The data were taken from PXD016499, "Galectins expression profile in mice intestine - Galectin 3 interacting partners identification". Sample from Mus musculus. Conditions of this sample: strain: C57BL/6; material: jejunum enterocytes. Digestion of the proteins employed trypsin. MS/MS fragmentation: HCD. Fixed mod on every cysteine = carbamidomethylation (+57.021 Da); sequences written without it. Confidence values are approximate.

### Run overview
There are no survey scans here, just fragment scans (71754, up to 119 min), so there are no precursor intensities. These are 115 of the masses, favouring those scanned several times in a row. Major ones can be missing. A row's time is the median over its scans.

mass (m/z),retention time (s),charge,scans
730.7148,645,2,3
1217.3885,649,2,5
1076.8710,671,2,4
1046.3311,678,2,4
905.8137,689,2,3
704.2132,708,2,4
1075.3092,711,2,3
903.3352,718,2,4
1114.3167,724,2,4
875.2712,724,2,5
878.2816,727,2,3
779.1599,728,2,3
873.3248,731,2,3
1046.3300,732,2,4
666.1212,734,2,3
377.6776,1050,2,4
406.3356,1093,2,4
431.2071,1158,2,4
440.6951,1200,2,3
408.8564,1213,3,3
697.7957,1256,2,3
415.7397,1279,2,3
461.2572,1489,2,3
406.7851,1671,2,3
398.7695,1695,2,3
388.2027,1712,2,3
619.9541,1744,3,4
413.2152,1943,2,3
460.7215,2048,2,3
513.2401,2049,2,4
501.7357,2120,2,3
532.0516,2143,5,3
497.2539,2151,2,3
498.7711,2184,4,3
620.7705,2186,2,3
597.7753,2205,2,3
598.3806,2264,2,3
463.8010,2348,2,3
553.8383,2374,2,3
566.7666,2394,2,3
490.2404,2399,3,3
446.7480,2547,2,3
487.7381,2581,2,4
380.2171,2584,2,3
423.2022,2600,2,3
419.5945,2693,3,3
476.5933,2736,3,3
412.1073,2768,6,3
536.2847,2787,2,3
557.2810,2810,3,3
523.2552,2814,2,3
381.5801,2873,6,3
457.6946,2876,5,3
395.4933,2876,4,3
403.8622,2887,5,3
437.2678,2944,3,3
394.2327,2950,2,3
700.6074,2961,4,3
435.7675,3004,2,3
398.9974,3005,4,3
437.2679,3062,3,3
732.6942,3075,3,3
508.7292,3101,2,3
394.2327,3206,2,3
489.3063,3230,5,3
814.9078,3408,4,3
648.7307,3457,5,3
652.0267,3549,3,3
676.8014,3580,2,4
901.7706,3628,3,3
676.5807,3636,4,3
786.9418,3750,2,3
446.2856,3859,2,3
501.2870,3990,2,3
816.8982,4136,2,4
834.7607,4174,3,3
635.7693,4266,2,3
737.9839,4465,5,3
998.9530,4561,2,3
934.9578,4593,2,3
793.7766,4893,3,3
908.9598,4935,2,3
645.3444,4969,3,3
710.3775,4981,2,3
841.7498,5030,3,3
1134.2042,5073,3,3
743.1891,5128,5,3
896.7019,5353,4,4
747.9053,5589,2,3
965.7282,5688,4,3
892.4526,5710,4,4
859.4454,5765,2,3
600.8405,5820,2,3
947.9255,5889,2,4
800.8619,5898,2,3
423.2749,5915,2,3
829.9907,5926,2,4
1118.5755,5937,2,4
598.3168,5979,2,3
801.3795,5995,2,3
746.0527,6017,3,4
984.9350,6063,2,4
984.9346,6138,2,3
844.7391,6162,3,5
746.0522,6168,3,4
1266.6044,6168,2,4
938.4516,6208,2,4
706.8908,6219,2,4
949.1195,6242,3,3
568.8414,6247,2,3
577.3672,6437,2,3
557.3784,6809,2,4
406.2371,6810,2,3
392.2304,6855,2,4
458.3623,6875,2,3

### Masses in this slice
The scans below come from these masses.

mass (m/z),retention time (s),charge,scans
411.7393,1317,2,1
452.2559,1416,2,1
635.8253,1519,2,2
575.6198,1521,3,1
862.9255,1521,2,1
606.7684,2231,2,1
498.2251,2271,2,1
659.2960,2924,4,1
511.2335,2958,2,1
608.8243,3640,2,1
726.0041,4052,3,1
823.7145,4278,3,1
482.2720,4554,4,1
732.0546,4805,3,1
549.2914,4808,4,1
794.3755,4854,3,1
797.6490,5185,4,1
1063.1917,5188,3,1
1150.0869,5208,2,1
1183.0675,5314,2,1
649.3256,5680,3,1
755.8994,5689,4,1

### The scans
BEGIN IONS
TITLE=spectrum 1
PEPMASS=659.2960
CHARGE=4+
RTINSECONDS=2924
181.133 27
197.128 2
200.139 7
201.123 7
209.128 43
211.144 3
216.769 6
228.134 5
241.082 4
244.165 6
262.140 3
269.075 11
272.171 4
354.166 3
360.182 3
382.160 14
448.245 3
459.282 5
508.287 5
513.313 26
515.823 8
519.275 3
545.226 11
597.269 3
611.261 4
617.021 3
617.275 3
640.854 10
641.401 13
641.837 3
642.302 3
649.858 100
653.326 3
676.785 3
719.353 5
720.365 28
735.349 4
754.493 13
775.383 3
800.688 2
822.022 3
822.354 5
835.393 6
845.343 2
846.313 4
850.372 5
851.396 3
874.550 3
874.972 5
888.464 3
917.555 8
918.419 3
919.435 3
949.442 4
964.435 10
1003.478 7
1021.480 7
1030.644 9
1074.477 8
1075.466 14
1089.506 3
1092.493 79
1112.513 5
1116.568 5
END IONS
Leading candidate: GIPVM(ox)GHSEGICHMYVDSEASVDK (confidence 50%); GIPVMGHSEGICHM(ox)YVDSEASVDK (confidence 40%)
What each peak is (best match): 262.14 is y2, 448.25 is y4, 519.28 is y5, 735.35 is y7, 850.37 is y8, 949.44 is y9, 1112.51 is y10, 822.02 is y22+++, 822.35 is y22+++ 13C

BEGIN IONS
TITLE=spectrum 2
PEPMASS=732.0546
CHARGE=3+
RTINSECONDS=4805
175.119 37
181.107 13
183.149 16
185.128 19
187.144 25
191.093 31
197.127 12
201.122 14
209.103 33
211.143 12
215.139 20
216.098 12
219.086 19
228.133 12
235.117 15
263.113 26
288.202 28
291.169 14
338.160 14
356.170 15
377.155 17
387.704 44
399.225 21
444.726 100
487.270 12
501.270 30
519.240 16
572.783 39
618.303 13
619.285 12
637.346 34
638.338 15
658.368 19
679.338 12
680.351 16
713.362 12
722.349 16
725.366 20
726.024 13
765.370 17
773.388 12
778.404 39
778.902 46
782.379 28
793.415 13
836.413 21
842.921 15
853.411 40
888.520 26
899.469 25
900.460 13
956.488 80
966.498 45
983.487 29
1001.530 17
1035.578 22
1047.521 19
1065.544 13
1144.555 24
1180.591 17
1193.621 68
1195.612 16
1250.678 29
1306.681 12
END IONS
Leading candidate: HAFPLAHNLPLFAFVNEEK (confidence 99%)
What each peak is: 519.24 is y4, 618.30 is y5, 765.37 is y6, 836.41 is y7, 983.49 is y8, 1193.62 is y10, 209.10 is b2, 356.17 is b3, 637.35 is b6, 387.70 is b7++, 444.73 is b8++, 1001.53 is b9, 501.27 is b9++, 191.09 is b2-H2O, 338.16 is b3-H2O, 181.11 is a2

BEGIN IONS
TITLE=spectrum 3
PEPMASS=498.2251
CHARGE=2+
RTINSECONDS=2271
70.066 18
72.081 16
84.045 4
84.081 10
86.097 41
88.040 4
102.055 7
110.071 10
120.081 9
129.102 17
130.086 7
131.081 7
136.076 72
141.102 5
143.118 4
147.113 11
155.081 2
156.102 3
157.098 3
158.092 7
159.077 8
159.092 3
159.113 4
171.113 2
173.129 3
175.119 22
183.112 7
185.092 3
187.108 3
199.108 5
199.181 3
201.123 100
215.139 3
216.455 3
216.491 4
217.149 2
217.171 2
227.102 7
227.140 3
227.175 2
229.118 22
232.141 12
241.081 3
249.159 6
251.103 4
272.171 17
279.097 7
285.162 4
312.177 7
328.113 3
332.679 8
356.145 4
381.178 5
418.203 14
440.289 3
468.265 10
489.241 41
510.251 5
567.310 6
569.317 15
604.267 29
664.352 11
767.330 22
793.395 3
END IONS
Leading candidate: DLYDAGEGR (confidence 99%)
What each peak is: 175.12 is y1, 232.14 is y2, 418.20 is y4, 489.24 is y5, 604.27 is y6, 767.33 is y7, 229.12 is b2, 158.09 is y1-NH3, 88.04 is a1, 201.12 is a2, 251.10 is internal YD-CO, 279.10 is internal YD, 84.05 is Imm-E-H2O, 86.10 is Imm-L/I, 102.06 is Imm-E, 136.08 is Imm-Y

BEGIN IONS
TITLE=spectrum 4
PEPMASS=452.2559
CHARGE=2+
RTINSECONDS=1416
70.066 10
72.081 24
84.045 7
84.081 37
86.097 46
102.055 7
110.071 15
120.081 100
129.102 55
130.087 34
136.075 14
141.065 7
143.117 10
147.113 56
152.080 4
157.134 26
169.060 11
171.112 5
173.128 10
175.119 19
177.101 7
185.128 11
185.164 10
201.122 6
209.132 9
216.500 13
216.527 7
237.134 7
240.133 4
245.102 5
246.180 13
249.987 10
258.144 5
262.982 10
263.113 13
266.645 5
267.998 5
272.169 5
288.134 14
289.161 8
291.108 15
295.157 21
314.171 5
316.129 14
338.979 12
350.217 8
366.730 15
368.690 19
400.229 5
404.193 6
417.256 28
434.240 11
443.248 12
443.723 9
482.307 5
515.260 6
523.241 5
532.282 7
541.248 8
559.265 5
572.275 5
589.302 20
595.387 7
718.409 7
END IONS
Leading candidate: (ac)-EHLHVVK (confidence 80%); another sequence or form (confidence 20%)
What each peak is: 147.11 is y1, 246.18 is y2, 482.31 is y4, 595.39 is y5, 366.73 is y6++, 559.27 is b4, 129.10 is y1-H2O, 130.09 is y1-NH3, 291.11 is b2-H2O, 404.19 is b3-H2O, 541.25 is b4-H2O, 443.25 is precursor-H2O++, 350.22 is internal LHV, 72.08 is Imm-V, 84.05 is Imm-E-H2O, 84.08 is Imm-K-NH3, 86.10 is Imm-L/I, 102.06 is Imm-E, 110.07 is Imm-H

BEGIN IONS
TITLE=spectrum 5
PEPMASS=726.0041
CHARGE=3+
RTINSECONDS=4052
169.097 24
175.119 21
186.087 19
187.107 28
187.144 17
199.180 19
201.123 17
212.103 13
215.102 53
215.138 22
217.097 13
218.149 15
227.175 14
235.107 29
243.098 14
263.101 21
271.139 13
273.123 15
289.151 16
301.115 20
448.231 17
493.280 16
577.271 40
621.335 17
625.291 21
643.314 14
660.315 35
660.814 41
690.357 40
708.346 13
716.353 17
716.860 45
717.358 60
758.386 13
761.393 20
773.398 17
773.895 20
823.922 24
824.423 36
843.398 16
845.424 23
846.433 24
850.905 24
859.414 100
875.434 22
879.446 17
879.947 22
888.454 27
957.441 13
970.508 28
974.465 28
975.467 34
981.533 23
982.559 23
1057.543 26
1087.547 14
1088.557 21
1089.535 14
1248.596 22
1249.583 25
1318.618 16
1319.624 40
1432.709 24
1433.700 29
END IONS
Leading candidate: (ac)-EATDPRPYEAENAIESWR (confidence 40%); another sequence or form (confidence 60%)
What each peak is: 175.12 is y1, 448.23 is y3, 577.27 is y4, 690.36 is y5, 761.39 is y6, 875.43 is y7, 859.41 is y14++, 243.10 is b2, 850.91 is y14-NH3++, 215.10 is a2

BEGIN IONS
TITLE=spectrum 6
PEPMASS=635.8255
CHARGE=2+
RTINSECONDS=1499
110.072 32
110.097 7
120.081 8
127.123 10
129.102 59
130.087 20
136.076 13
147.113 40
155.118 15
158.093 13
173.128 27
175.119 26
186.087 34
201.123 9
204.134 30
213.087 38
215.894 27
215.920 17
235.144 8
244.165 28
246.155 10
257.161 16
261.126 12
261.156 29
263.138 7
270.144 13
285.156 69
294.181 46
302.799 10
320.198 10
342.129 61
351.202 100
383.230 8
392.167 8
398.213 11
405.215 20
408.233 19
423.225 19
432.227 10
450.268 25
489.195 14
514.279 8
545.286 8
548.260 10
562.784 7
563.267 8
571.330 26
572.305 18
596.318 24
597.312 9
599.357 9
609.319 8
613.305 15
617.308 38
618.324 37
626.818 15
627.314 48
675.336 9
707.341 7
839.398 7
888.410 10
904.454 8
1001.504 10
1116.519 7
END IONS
Leading candidate: (+26)-KDLYEPTHGGK (confidence 30%); another sequence or form (confidence 70%)
What each peak is: 147.11 is y1, 204.13 is y2, 261.16 is y3, 398.21 is y4, 596.32 is y6, 888.41 is y8, 1001.50 is y9, 155.12 is b1, 270.14 is b2, 383.23 is b3, 675.34 is b5, 129.10 is y1-H2O, 130.09 is y1-NH3, 707.34 is y7-H2O, 127.12 is a1, 626.82 is precursor-H2O++, 627.31 is precursor-NH3++, 110.07 is Imm-H, 136.08 is Imm-Y

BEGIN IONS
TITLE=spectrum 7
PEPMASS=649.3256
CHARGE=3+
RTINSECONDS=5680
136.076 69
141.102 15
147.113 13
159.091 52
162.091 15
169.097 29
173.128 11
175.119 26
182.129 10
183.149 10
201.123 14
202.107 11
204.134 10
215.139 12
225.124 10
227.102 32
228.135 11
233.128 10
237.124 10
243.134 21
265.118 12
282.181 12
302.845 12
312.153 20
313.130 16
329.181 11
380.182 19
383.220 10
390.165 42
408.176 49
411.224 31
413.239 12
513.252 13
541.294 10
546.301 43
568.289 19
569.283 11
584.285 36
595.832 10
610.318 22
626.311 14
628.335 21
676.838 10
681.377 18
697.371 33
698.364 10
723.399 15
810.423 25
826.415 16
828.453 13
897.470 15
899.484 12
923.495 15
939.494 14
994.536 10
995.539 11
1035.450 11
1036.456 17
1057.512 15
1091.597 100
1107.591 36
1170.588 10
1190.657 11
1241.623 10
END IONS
Leading candidate: GSWFVQALCSILNEHGK (confidence 99%)
What each peak is: 147.11 is y1, 204.13 is y2, 584.29 is y5, 697.37 is y6, 897.47 is y8, 1057.51 is y9, 1170.59 is y10, 1241.62 is y11, 676.84 is y12-NH3++, 313.13 is b3-H2O, 159.09 is Imm-W

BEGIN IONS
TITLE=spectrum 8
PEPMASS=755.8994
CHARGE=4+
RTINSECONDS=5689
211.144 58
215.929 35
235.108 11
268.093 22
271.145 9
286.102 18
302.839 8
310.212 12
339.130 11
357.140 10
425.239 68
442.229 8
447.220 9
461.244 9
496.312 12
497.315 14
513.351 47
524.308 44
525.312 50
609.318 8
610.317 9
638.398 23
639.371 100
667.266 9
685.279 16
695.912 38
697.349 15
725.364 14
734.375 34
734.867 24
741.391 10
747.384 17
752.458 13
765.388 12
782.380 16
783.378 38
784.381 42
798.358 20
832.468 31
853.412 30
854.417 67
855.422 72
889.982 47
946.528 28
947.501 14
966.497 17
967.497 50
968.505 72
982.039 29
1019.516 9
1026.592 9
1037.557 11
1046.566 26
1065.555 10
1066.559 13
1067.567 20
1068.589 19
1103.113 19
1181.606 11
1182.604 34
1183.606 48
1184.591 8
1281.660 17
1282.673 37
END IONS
Leading candidate: (+26)-DGSASGTTLLEALDCILPPTRPTDKPLR (confidence 30%); another sequence or form (confidence 70%)
What each peak is: 513.35 is y4, 639.37 is y11++, 695.91 is y12++, 752.46 is y13++, 832.47 is y14++, 889.98 is y15++, 946.53 is y16++, 982.04 is y17++, 1046.57 is y18++, 1103.11 is y19++, 286.10 is b3, 357.14 is b4, 1037.56 is y18-H2O++, 268.09 is b3-H2O, 339.13 is b4-H2O, 685.28 is b8-H2O, 798.36 is b9-H2O, 442.23 is internal PTDK

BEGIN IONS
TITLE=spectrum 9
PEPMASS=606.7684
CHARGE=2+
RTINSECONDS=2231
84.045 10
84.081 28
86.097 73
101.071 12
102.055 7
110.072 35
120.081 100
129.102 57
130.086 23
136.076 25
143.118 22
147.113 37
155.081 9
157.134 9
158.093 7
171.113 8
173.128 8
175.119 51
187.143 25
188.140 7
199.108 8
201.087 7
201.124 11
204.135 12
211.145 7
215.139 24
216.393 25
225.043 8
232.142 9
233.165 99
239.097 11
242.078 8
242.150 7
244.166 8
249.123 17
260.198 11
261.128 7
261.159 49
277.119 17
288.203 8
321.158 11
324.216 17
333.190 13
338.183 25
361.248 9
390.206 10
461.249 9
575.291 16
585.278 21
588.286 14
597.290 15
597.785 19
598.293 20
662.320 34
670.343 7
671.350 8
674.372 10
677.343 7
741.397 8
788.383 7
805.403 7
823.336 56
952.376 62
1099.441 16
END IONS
Leading candidate: LFECSN(deam)QTGR (confidence 60%); another sequence or form (confidence 40%)
What each peak is: 175.12 is y1, 232.14 is y2, 333.19 is y3, 461.25 is y4, 823.34 is y7, 952.38 is y8, 1099.44 is y9, 261.16 is b2, 390.21 is b3, 158.09 is y1-NH3, 233.17 is a2, 249.12 is internal FE-CO, 277.12 is internal FE, 84.05 is Imm-E-H2O, 86.10 is Imm-L/I, 101.07 is Imm-Q, 102.06 is Imm-E, 120.08 is Imm-F

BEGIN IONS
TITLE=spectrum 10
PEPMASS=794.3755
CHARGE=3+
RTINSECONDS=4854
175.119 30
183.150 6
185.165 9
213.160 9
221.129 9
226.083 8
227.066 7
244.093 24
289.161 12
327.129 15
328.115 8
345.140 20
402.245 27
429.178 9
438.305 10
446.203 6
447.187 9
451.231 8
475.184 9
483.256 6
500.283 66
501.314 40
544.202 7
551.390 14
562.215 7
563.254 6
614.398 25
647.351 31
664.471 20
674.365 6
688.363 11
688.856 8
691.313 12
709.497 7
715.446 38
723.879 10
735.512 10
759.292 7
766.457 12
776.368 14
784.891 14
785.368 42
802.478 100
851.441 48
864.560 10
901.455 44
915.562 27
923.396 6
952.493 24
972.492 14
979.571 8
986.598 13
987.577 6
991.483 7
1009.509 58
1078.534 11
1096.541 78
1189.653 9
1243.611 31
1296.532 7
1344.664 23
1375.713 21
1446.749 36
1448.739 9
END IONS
Leading candidate: LVATDGAFSM(ox)DGDIAPLQDICR (confidence 90%)
What each peak is: 175.12 is y1, 563.25 is y4, 691.31 is y5, 901.46 is y7, 451.23 is y7++, 972.49 is y8, 213.16 is b2, 1296.53 is b13, 185.17 is a2

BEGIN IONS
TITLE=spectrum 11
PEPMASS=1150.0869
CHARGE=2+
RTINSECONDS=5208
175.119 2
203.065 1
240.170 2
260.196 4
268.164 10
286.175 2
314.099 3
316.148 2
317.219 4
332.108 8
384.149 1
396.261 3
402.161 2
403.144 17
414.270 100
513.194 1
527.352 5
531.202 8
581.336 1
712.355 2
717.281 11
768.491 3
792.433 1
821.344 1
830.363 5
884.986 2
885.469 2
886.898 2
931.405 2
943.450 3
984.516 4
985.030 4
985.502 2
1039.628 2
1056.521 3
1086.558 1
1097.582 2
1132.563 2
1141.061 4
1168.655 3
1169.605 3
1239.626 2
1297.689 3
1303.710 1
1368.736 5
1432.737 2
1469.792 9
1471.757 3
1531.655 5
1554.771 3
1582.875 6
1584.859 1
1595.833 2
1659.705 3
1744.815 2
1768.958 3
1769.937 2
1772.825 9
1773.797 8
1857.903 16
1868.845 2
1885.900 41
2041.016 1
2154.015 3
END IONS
Leading candidate: (ac)-SSDAQWLTAEERDQLIPGLK (confidence 99%)
What each peak is: 260.20 is y2, 317.22 is y3, 414.27 is y4, 527.35 is y5, 768.49 is y7, 1039.63 is y9, 1168.66 is y10, 1297.69 is y11, 1368.74 is y12, 1469.79 is y13, 1582.88 is y14, 1768.96 is y15, 884.99 is y15++, 984.52 is y17++, 332.11 is b3, 403.14 is b4, 531.20 is b5, 717.28 is b6, 830.36 is b7, 931.41 is b8, 1531.66 is b13, 1659.71 is b14, 1772.83 is b15, 886.90 is b15++, 1885.90 is b16, 943.45 is b16++, 396.26 is y4-H2O, 314.10 is b3-H2O, 513.19 is b5-H2O, 1868.85 is b16-NH3, 1744.82 is a15, 1141.06 is precursor-H2O++, 203.07 is internal SD, 268.16 is internal IPG, 286.18 is internal LTA, 402.16 is internal SDAQ

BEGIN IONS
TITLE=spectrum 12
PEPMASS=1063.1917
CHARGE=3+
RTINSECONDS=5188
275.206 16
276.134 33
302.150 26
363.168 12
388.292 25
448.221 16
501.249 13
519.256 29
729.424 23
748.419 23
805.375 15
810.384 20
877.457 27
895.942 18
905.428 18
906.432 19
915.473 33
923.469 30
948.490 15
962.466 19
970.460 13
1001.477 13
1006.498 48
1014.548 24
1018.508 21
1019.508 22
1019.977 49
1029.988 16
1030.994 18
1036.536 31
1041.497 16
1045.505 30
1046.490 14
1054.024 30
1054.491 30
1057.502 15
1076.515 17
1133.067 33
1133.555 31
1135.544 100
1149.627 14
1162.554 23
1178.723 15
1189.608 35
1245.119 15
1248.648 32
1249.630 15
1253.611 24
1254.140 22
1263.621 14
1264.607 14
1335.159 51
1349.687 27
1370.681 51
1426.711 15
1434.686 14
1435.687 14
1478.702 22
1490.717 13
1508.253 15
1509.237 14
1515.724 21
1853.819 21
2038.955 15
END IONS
Leading candidate: ATFQAYQILIGKDMEETIEEETSGDLKK (confidence 99%)
What each peak is: 275.21 is y2, 388.29 is y3, 748.42 is y7, 877.46 is y8, 1006.50 is y9, 1135.54 is y10, 1248.65 is y11, 1349.69 is y12, 1478.70 is y13, 1853.82 is y16, 2038.96 is y18, 1019.98 is y18++, 1076.52 is y19++, 1133.07 is y20++, 1189.61 is y21++, 1253.61 is y22++, 1335.16 is y23++, 1370.68 is y24++, 1434.69 is y25++, 1508.25 is y26++, 448.22 is b4, 519.26 is b5, 810.38 is b7, 923.47 is b8, 1036.54 is b9, 1149.63 is b10, 970.46 is b17++, 1245.12 is y22-NH3++, 302.15 is b3-H2O, 501.25 is b5-H2O, 906.43 is b8-NH3, 1019.51 is b9-NH3, 1018.51 is b18-NH3++, 1057.50 is precursor-NH3+++, 276.13 is internal FQ, 363.17 is internal QAY

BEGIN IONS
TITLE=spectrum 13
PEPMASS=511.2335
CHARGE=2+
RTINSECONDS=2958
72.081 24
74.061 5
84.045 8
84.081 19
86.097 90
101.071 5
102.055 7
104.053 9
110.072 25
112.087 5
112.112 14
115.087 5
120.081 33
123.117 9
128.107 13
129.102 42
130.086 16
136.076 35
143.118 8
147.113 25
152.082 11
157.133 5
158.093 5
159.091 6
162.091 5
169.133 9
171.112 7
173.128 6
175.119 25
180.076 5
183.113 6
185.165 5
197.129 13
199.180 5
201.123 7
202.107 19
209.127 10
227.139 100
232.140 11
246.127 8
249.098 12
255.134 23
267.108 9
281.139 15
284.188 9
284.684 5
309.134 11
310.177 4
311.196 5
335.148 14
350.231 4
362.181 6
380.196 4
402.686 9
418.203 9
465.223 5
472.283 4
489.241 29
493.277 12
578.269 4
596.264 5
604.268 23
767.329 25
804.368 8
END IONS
Relative to scan 3, this peptide measures about 26.02 Da heavier. Recurring here: that scan's y1, y2, y5 and y7. Shifted by that mass: that scan's b2 to 255.13.
Leading candidate: (+26)-DLYDAGEGR (confidence 85%); another sequence or form (confidence 15%)
What each peak is: 175.12 is y1, 232.14 is y2, 489.24 is y5, 767.33 is y7, 255.13 is b2, 158.09 is y1-NH3, 227.14 is a2, 84.05 is Imm-E-H2O, 86.10 is Imm-L/I, 102.06 is Imm-E, 112.09 is Imm-R-NH3, 136.08 is Imm-Y

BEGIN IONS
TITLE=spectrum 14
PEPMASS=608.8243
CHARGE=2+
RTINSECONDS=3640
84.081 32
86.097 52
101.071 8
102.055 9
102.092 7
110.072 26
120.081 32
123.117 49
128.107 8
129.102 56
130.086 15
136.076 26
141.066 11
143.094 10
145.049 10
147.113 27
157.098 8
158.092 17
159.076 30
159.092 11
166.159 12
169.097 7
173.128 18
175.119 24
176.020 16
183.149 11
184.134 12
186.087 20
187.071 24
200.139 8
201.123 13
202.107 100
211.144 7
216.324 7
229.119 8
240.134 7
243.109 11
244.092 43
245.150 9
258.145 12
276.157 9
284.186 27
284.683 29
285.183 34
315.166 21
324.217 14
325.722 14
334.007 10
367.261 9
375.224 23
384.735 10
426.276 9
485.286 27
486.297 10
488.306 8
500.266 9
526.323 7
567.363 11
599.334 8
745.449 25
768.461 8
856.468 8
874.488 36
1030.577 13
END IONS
Leading candidate: no peptide assigned

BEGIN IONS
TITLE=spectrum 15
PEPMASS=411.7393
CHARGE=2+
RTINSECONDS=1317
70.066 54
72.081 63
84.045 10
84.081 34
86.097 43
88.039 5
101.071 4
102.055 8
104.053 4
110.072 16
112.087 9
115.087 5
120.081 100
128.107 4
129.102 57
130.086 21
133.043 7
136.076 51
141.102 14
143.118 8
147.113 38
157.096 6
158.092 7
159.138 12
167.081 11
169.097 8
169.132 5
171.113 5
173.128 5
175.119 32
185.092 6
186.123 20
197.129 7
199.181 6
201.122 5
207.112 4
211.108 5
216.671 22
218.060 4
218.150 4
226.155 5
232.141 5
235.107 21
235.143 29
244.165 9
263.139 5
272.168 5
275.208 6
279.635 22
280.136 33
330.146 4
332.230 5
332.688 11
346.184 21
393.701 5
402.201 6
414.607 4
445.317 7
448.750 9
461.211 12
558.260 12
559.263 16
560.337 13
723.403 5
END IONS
Leading candidate: VYDLGKK (confidence 99%)
What each peak is: 147.11 is y1, 275.21 is y2, 332.23 is y3, 445.32 is y4, 560.34 is y5, 723.40 is y6, 263.14 is b2, 129.10 is y1-H2O, 130.09 is y1-NH3, 235.14 is a2, 72.08 is Imm-V, 84.08 is Imm-K-NH3, 86.10 is Imm-L/I, 88.04 is Imm-D, 136.08 is Imm-Y

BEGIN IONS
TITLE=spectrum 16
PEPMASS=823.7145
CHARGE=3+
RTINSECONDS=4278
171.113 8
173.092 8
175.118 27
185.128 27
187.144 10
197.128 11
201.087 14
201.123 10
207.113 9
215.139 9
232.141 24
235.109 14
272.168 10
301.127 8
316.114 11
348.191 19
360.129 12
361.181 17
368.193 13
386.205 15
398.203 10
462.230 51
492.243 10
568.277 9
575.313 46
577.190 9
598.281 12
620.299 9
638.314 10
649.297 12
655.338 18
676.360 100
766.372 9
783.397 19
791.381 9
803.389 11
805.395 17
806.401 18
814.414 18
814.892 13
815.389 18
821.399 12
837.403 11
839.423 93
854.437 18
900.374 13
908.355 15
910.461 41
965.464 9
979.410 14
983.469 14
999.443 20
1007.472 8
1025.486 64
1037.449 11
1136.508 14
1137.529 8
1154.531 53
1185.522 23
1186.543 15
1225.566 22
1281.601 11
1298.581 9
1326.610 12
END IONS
Leading candidate: ALSNPTAQAECTAEDAYTLTEGR (confidence 99%)
What each peak is: 175.12 is y1, 232.14 is y2, 361.18 is y3, 462.23 is y4, 575.31 is y5, 676.36 is y6, 839.42 is y7, 910.46 is y8, 1025.49 is y9, 1154.53 is y10, 1225.57 is y11, 1326.61 is y12, 185.13 is b2, 386.21 is b4, 655.34 is b7, 783.40 is b8, 854.44 is b9, 983.47 is b10, 1007.47 is y9-H2O, 1136.51 is y10-H2O, 368.19 is b4-H2O, 638.31 is b7-NH3, 766.37 is b8-NH3, 837.40 is b9-NH3, 965.46 is b10-H2O, 173.09 is internal TA, 187.14 is internal TL-CO, 197.13 is internal TL-H2O, 201.09 is internal AE, 201.12 is internal LS, 207.11 is internal AY-CO, 215.14 is internal TL, 235.11 is internal AY, 316.11 is internal AED, 398.20 is internal PTAQ, 598.28 is internal PTAQAE

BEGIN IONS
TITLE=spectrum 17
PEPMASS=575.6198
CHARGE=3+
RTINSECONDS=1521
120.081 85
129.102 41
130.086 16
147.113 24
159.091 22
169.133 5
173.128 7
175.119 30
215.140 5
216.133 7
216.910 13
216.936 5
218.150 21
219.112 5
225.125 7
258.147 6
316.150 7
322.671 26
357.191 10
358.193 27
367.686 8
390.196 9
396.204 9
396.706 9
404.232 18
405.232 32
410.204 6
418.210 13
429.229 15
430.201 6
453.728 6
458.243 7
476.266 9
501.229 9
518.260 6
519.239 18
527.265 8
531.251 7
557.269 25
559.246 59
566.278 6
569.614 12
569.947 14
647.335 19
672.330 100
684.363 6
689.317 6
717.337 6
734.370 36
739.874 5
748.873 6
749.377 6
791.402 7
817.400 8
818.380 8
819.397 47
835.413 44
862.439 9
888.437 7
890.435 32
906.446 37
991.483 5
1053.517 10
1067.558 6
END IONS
Leading candidate: ASRDEIFATSKENEK (confidence 99%)
What each peak is: 147.11 is y1, 390.20 is y3, 519.24 is y4, 647.34 is y5, 734.37 is y6, 367.69 is y6++, 835.41 is y7, 418.21 is y7++, 906.45 is y8, 453.73 is y8++, 1053.52 is y9, 527.27 is y9++, 430.20 is b4, 559.25 is b5, 672.33 is b6, 819.40 is b7, 410.20 is b7++, 890.44 is b8, 991.48 is b9, 129.10 is y1-H2O, 130.09 is y1-NH3, 258.15 is y2-H2O, 501.23 is y4-H2O, 717.34 is y6-NH3, 817.40 is y7-H2O, 818.38 is y7-NH3, 888.44 is y8-H2O, 518.26 is y9-H2O++, 531.25 is b10-NH3++, 791.40 is a7, 862.44 is a8, 569.61 is precursor-H2O+++, 569.95 is precursor-NH3+++, 216.13 is internal SK, 219.11 is internal FA, 120.08 is Imm-F

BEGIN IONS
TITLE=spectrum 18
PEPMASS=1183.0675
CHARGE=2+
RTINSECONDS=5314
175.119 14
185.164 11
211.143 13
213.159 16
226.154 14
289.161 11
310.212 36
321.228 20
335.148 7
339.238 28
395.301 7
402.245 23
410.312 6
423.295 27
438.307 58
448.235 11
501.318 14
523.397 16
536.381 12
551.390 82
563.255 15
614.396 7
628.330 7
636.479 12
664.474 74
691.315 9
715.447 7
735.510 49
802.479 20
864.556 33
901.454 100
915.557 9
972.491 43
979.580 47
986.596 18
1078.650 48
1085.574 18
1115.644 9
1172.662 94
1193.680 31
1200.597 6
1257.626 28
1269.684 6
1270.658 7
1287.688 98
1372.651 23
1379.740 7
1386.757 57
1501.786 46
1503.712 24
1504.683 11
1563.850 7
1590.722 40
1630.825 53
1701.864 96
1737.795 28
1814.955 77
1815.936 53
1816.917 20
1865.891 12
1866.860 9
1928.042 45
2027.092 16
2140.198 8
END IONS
Against scan 10, the neutral mass is about 15.98 Da lighter. Recurring here: that scan's b2, y1, y4, y5, y7 and y8.
Leading candidate: LVATDGAFSMDGDIAPLQDICR (confidence 99%)
What each peak is: 175.12 is y1, 335.15 is y2, 448.24 is y3, 563.26 is y4, 691.32 is y5, 901.45 is y7, 972.49 is y8, 1085.57 is y9, 1200.60 is y10, 1257.63 is y11, 1372.65 is y12, 1590.72 is y14, 1737.80 is y15, 213.16 is b2, 628.33 is b7, 185.16 is a2
Further peaks fit a co-eluting peptide: KPLVIIAEDVDGEALSTLVLNR (2+, m/z 1183.17): 226.15 is b2, 289.16 is y2, 339.24 is b3, 402.25 is y3, 438.31 is b4, 551.39 is b5, 614.40 is y5, 664.47 is b6, 715.45 is y6, 735.51 is b7, 802.48 is y7, 864.56 is b8, 915.56 is y8, 979.58 is b9, 986.60 is y9, 1078.65 is b10, 1115.64 is y10, 1172.66 is y11, 1193.68 is b11, 1287.69 is y12, 1379.74 is b13, 1386.76 is y13, 1501.79 is y14, 1563.85 is b15, 1630.83 is y15, 1701.86 is y16, 1814.96 is y17, 1928.04 is y18, 2027.09 is y19

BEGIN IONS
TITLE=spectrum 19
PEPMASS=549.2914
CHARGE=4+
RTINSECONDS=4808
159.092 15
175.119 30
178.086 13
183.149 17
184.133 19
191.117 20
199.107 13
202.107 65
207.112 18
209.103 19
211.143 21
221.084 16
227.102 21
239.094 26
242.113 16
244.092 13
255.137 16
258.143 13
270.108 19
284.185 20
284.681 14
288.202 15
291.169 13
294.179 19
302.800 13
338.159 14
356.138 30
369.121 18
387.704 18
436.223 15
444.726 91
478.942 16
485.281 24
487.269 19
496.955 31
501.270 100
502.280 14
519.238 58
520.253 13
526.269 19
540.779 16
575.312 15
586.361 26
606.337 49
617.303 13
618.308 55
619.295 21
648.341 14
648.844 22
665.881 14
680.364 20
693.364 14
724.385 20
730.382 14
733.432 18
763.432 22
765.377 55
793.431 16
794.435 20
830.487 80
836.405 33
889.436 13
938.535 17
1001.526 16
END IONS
The same neutral mass as scan 2, in a different charge state and at about the same time. Shared peaks include scan 2's b7++, b8++, b9, b9++, y4, y5, y6 and y7.
Leading candidate: HAFPLAHNLPLFAFVNEEK (confidence 99%)
What each peak is: 519.24 is y4, 618.31 is y5, 765.38 is y6, 836.41 is y7, 209.10 is b2, 387.70 is b7++, 444.73 is b8++, 1001.53 is b9, 501.27 is b9++, 606.34 is b11++, 258.14 is y2-H2O, 338.16 is b3-H2O

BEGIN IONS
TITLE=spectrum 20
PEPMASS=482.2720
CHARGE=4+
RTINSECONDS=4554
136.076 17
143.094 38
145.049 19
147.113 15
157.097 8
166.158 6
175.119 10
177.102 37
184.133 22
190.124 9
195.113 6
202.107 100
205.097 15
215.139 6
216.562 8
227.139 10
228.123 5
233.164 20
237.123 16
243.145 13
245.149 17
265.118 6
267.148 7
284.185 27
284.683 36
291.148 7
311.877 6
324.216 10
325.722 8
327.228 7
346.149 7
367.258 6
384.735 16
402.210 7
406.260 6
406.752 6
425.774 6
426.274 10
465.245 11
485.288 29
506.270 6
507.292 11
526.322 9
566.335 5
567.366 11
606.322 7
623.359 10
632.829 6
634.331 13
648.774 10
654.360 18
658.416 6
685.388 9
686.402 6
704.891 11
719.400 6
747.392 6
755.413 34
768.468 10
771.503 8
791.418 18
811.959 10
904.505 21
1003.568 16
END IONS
Leading candidate: VGFITYNKVLHFFNVK (confidence 99%)
What each peak is: 147.11 is y1, 507.29 is y4, 654.36 is y5, 791.42 is y6, 904.51 is y7, 1003.57 is y8, 566.34 is y9++, 623.36 is y10++, 704.89 is y11++, 755.41 is y12++, 811.96 is y13++, 157.10 is b2, 136.08 is Imm-Y

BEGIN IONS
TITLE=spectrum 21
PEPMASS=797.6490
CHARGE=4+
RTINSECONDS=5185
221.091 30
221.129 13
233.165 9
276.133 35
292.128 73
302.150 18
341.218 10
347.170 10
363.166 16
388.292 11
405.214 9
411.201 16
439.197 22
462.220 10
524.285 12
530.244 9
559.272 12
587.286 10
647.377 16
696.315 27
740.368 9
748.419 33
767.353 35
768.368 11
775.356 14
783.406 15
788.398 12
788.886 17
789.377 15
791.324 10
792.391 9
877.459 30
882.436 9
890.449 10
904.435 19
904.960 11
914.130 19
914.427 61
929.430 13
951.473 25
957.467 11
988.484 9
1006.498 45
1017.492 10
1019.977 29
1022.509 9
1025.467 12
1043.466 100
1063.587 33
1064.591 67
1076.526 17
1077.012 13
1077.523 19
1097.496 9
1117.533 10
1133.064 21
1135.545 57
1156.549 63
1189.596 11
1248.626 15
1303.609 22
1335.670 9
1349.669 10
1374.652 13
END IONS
Same neutral mass as scan 12, in a different charge state and at about the same time. Recurring here: scan 12's y9, y10, y11, y12, y18++, y19++, y20++ and y21++.
Leading candidate: ATFQAYQILIGKDMEETIEEETSGDLKK (confidence 99%)
What each peak is: 388.29 is y3, 647.38 is y6, 748.42 is y7, 877.46 is y8, 1006.50 is y9, 1135.55 is y10, 1248.63 is y11, 1349.67 is y12, 1019.98 is y18++, 1076.53 is y19++, 1133.06 is y20++, 1189.60 is y21++, 890.45 is y23+++, 914.13 is y24+++, 988.48 is y9-H2O, 1117.53 is y10-H2O, 559.27 is y10-H2O++, 302.15 is b3-H2O, 347.17 is internal FQA, 363.17 is internal QAY, 405.21 is internal YQI
Further peaks fit a co-eluting peptide: GYAFIEFASFEDAK (2+, m/z 797.88): 221.09 is b2, 292.13 is b3, 439.20 is b4, 462.22 is y4, 696.32 is y6, 767.35 is y7, 914.43 is y8, 1043.47 is y9, 1156.55 is y10, 1374.65 is y12

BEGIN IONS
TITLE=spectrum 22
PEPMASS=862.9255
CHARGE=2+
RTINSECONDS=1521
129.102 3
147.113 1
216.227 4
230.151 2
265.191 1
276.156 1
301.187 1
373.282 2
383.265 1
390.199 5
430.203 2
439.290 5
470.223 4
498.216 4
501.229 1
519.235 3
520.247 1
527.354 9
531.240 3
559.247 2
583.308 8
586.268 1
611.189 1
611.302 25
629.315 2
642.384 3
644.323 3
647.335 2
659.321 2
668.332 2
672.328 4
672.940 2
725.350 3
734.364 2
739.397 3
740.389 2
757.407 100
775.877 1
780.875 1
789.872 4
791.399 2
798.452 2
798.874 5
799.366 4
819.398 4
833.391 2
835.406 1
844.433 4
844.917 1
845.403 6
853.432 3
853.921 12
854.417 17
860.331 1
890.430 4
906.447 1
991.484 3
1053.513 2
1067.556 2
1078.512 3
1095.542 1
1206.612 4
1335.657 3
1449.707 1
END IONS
Same neutral mass as scan 17, in a different charge state and at about the same time. The peaks in common include scan 17's y1, y3, y4, y5, y6, y7, y8 and y9.
Leading candidate: ASRDEIFATSKENEK (confidence 99%)
What each peak is: 147.11 is y1, 276.16 is y2, 390.20 is y3, 519.24 is y4, 647.34 is y5, 734.36 is y6, 835.41 is y7, 906.45 is y8, 1053.51 is y9, 430.20 is b4, 559.25 is b5, 672.33 is b6, 819.40 is b7, 890.43 is b8, 991.48 is b9, 1078.51 is b10, 1206.61 is b11, 1335.66 is b12, 668.33 is b12++, 1449.71 is b13, 725.35 is b13++, 789.87 is b14++, 129.10 is y1-H2O, 501.23 is y4-H2O, 629.32 is y5-H2O, 531.24 is b10-NH3++, 659.32 is b12-H2O++, 780.88 is b14-H2O++, 791.40 is a7, 853.92 is precursor-H2O++, 854.42 is precursor-NH3++

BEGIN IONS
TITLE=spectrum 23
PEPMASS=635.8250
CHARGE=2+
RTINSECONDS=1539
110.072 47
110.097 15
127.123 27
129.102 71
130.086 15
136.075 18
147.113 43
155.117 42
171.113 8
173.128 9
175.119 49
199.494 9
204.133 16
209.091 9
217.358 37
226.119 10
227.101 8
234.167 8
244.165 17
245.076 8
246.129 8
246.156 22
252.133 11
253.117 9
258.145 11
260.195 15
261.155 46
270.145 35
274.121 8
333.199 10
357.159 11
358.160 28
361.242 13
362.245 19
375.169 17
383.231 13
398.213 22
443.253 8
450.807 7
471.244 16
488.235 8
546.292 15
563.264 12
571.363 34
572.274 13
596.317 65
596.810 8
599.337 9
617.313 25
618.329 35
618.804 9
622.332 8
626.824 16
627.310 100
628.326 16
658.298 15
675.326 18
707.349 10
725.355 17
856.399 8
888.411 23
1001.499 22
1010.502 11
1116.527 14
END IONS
Leading candidate: (+26)-KDLYEPTHGGK (confidence 90%)
What each peak is: 147.11 is y1, 204.13 is y2, 261.16 is y3, 398.21 is y4, 596.32 is y6, 725.36 is y7, 888.41 is y8, 1001.50 is y9, 1116.53 is y10, 155.12 is b1, 270.15 is b2, 383.23 is b3, 546.29 is b4, 675.33 is b5, 1010.50 is b8, 129.10 is y1-H2O, 130.09 is y1-NH3, 707.35 is y7-H2O, 252.13 is b2-H2O, 253.12 is b2-NH3, 658.30 is b5-NH3, 856.40 is b7-NH3, 127.12 is a1, 626.82 is precursor-H2O++, 627.31 is precursor-NH3++, 209.09 is internal EP-H2O, 227.10 is internal EP, 110.07 is Imm-H, 136.08 is Imm-Y

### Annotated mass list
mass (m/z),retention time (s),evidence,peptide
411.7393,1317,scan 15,VYDLGKK
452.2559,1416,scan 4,(ac)-EHLHVVK (uncertain)
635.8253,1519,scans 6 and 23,(+26)-KDLYEPTHGGK
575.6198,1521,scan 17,ASRDEIFATSKENEK
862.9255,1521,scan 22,ASRDEIFATSKENEK
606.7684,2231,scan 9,LFECSN(deam)QTGR (uncertain)
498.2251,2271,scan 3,DLYDAGEGR
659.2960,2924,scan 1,GIPVM(ox)GHSEGICHMYVDSEASVDK (site uncertain)
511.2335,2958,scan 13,(+26)-DLYDAGEGR
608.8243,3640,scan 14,unlabelled
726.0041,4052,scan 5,(ac)-EATDPRPYEAENAIESWR (only a guess)
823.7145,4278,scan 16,ALSNPTAQAECTAEDAYTLTEGR
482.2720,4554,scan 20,VGFITYNKVLHFFNVK
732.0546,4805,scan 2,HAFPLAHNLPLFAFVNEEK
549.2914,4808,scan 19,HAFPLAHNLPLFAFVNEEK
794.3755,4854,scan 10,LVATDGAFSM(ox)DGDIAPLQDICR
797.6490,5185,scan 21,ATFQAYQILIGKDMEETIEEETSGDLKK
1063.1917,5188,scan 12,ATFQAYQILIGKDMEETIEEETSGDLKK
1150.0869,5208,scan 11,(ac)-SSDAQWLTAEERDQLIPGLK
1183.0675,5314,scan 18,LVATDGAFSMDGDIAPLQDICR
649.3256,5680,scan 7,GSWFVQALCSILNEHGK
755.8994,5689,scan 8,(+26)-DGSASGTTLLEALDCILPPTRPTDKPLR (only a guess)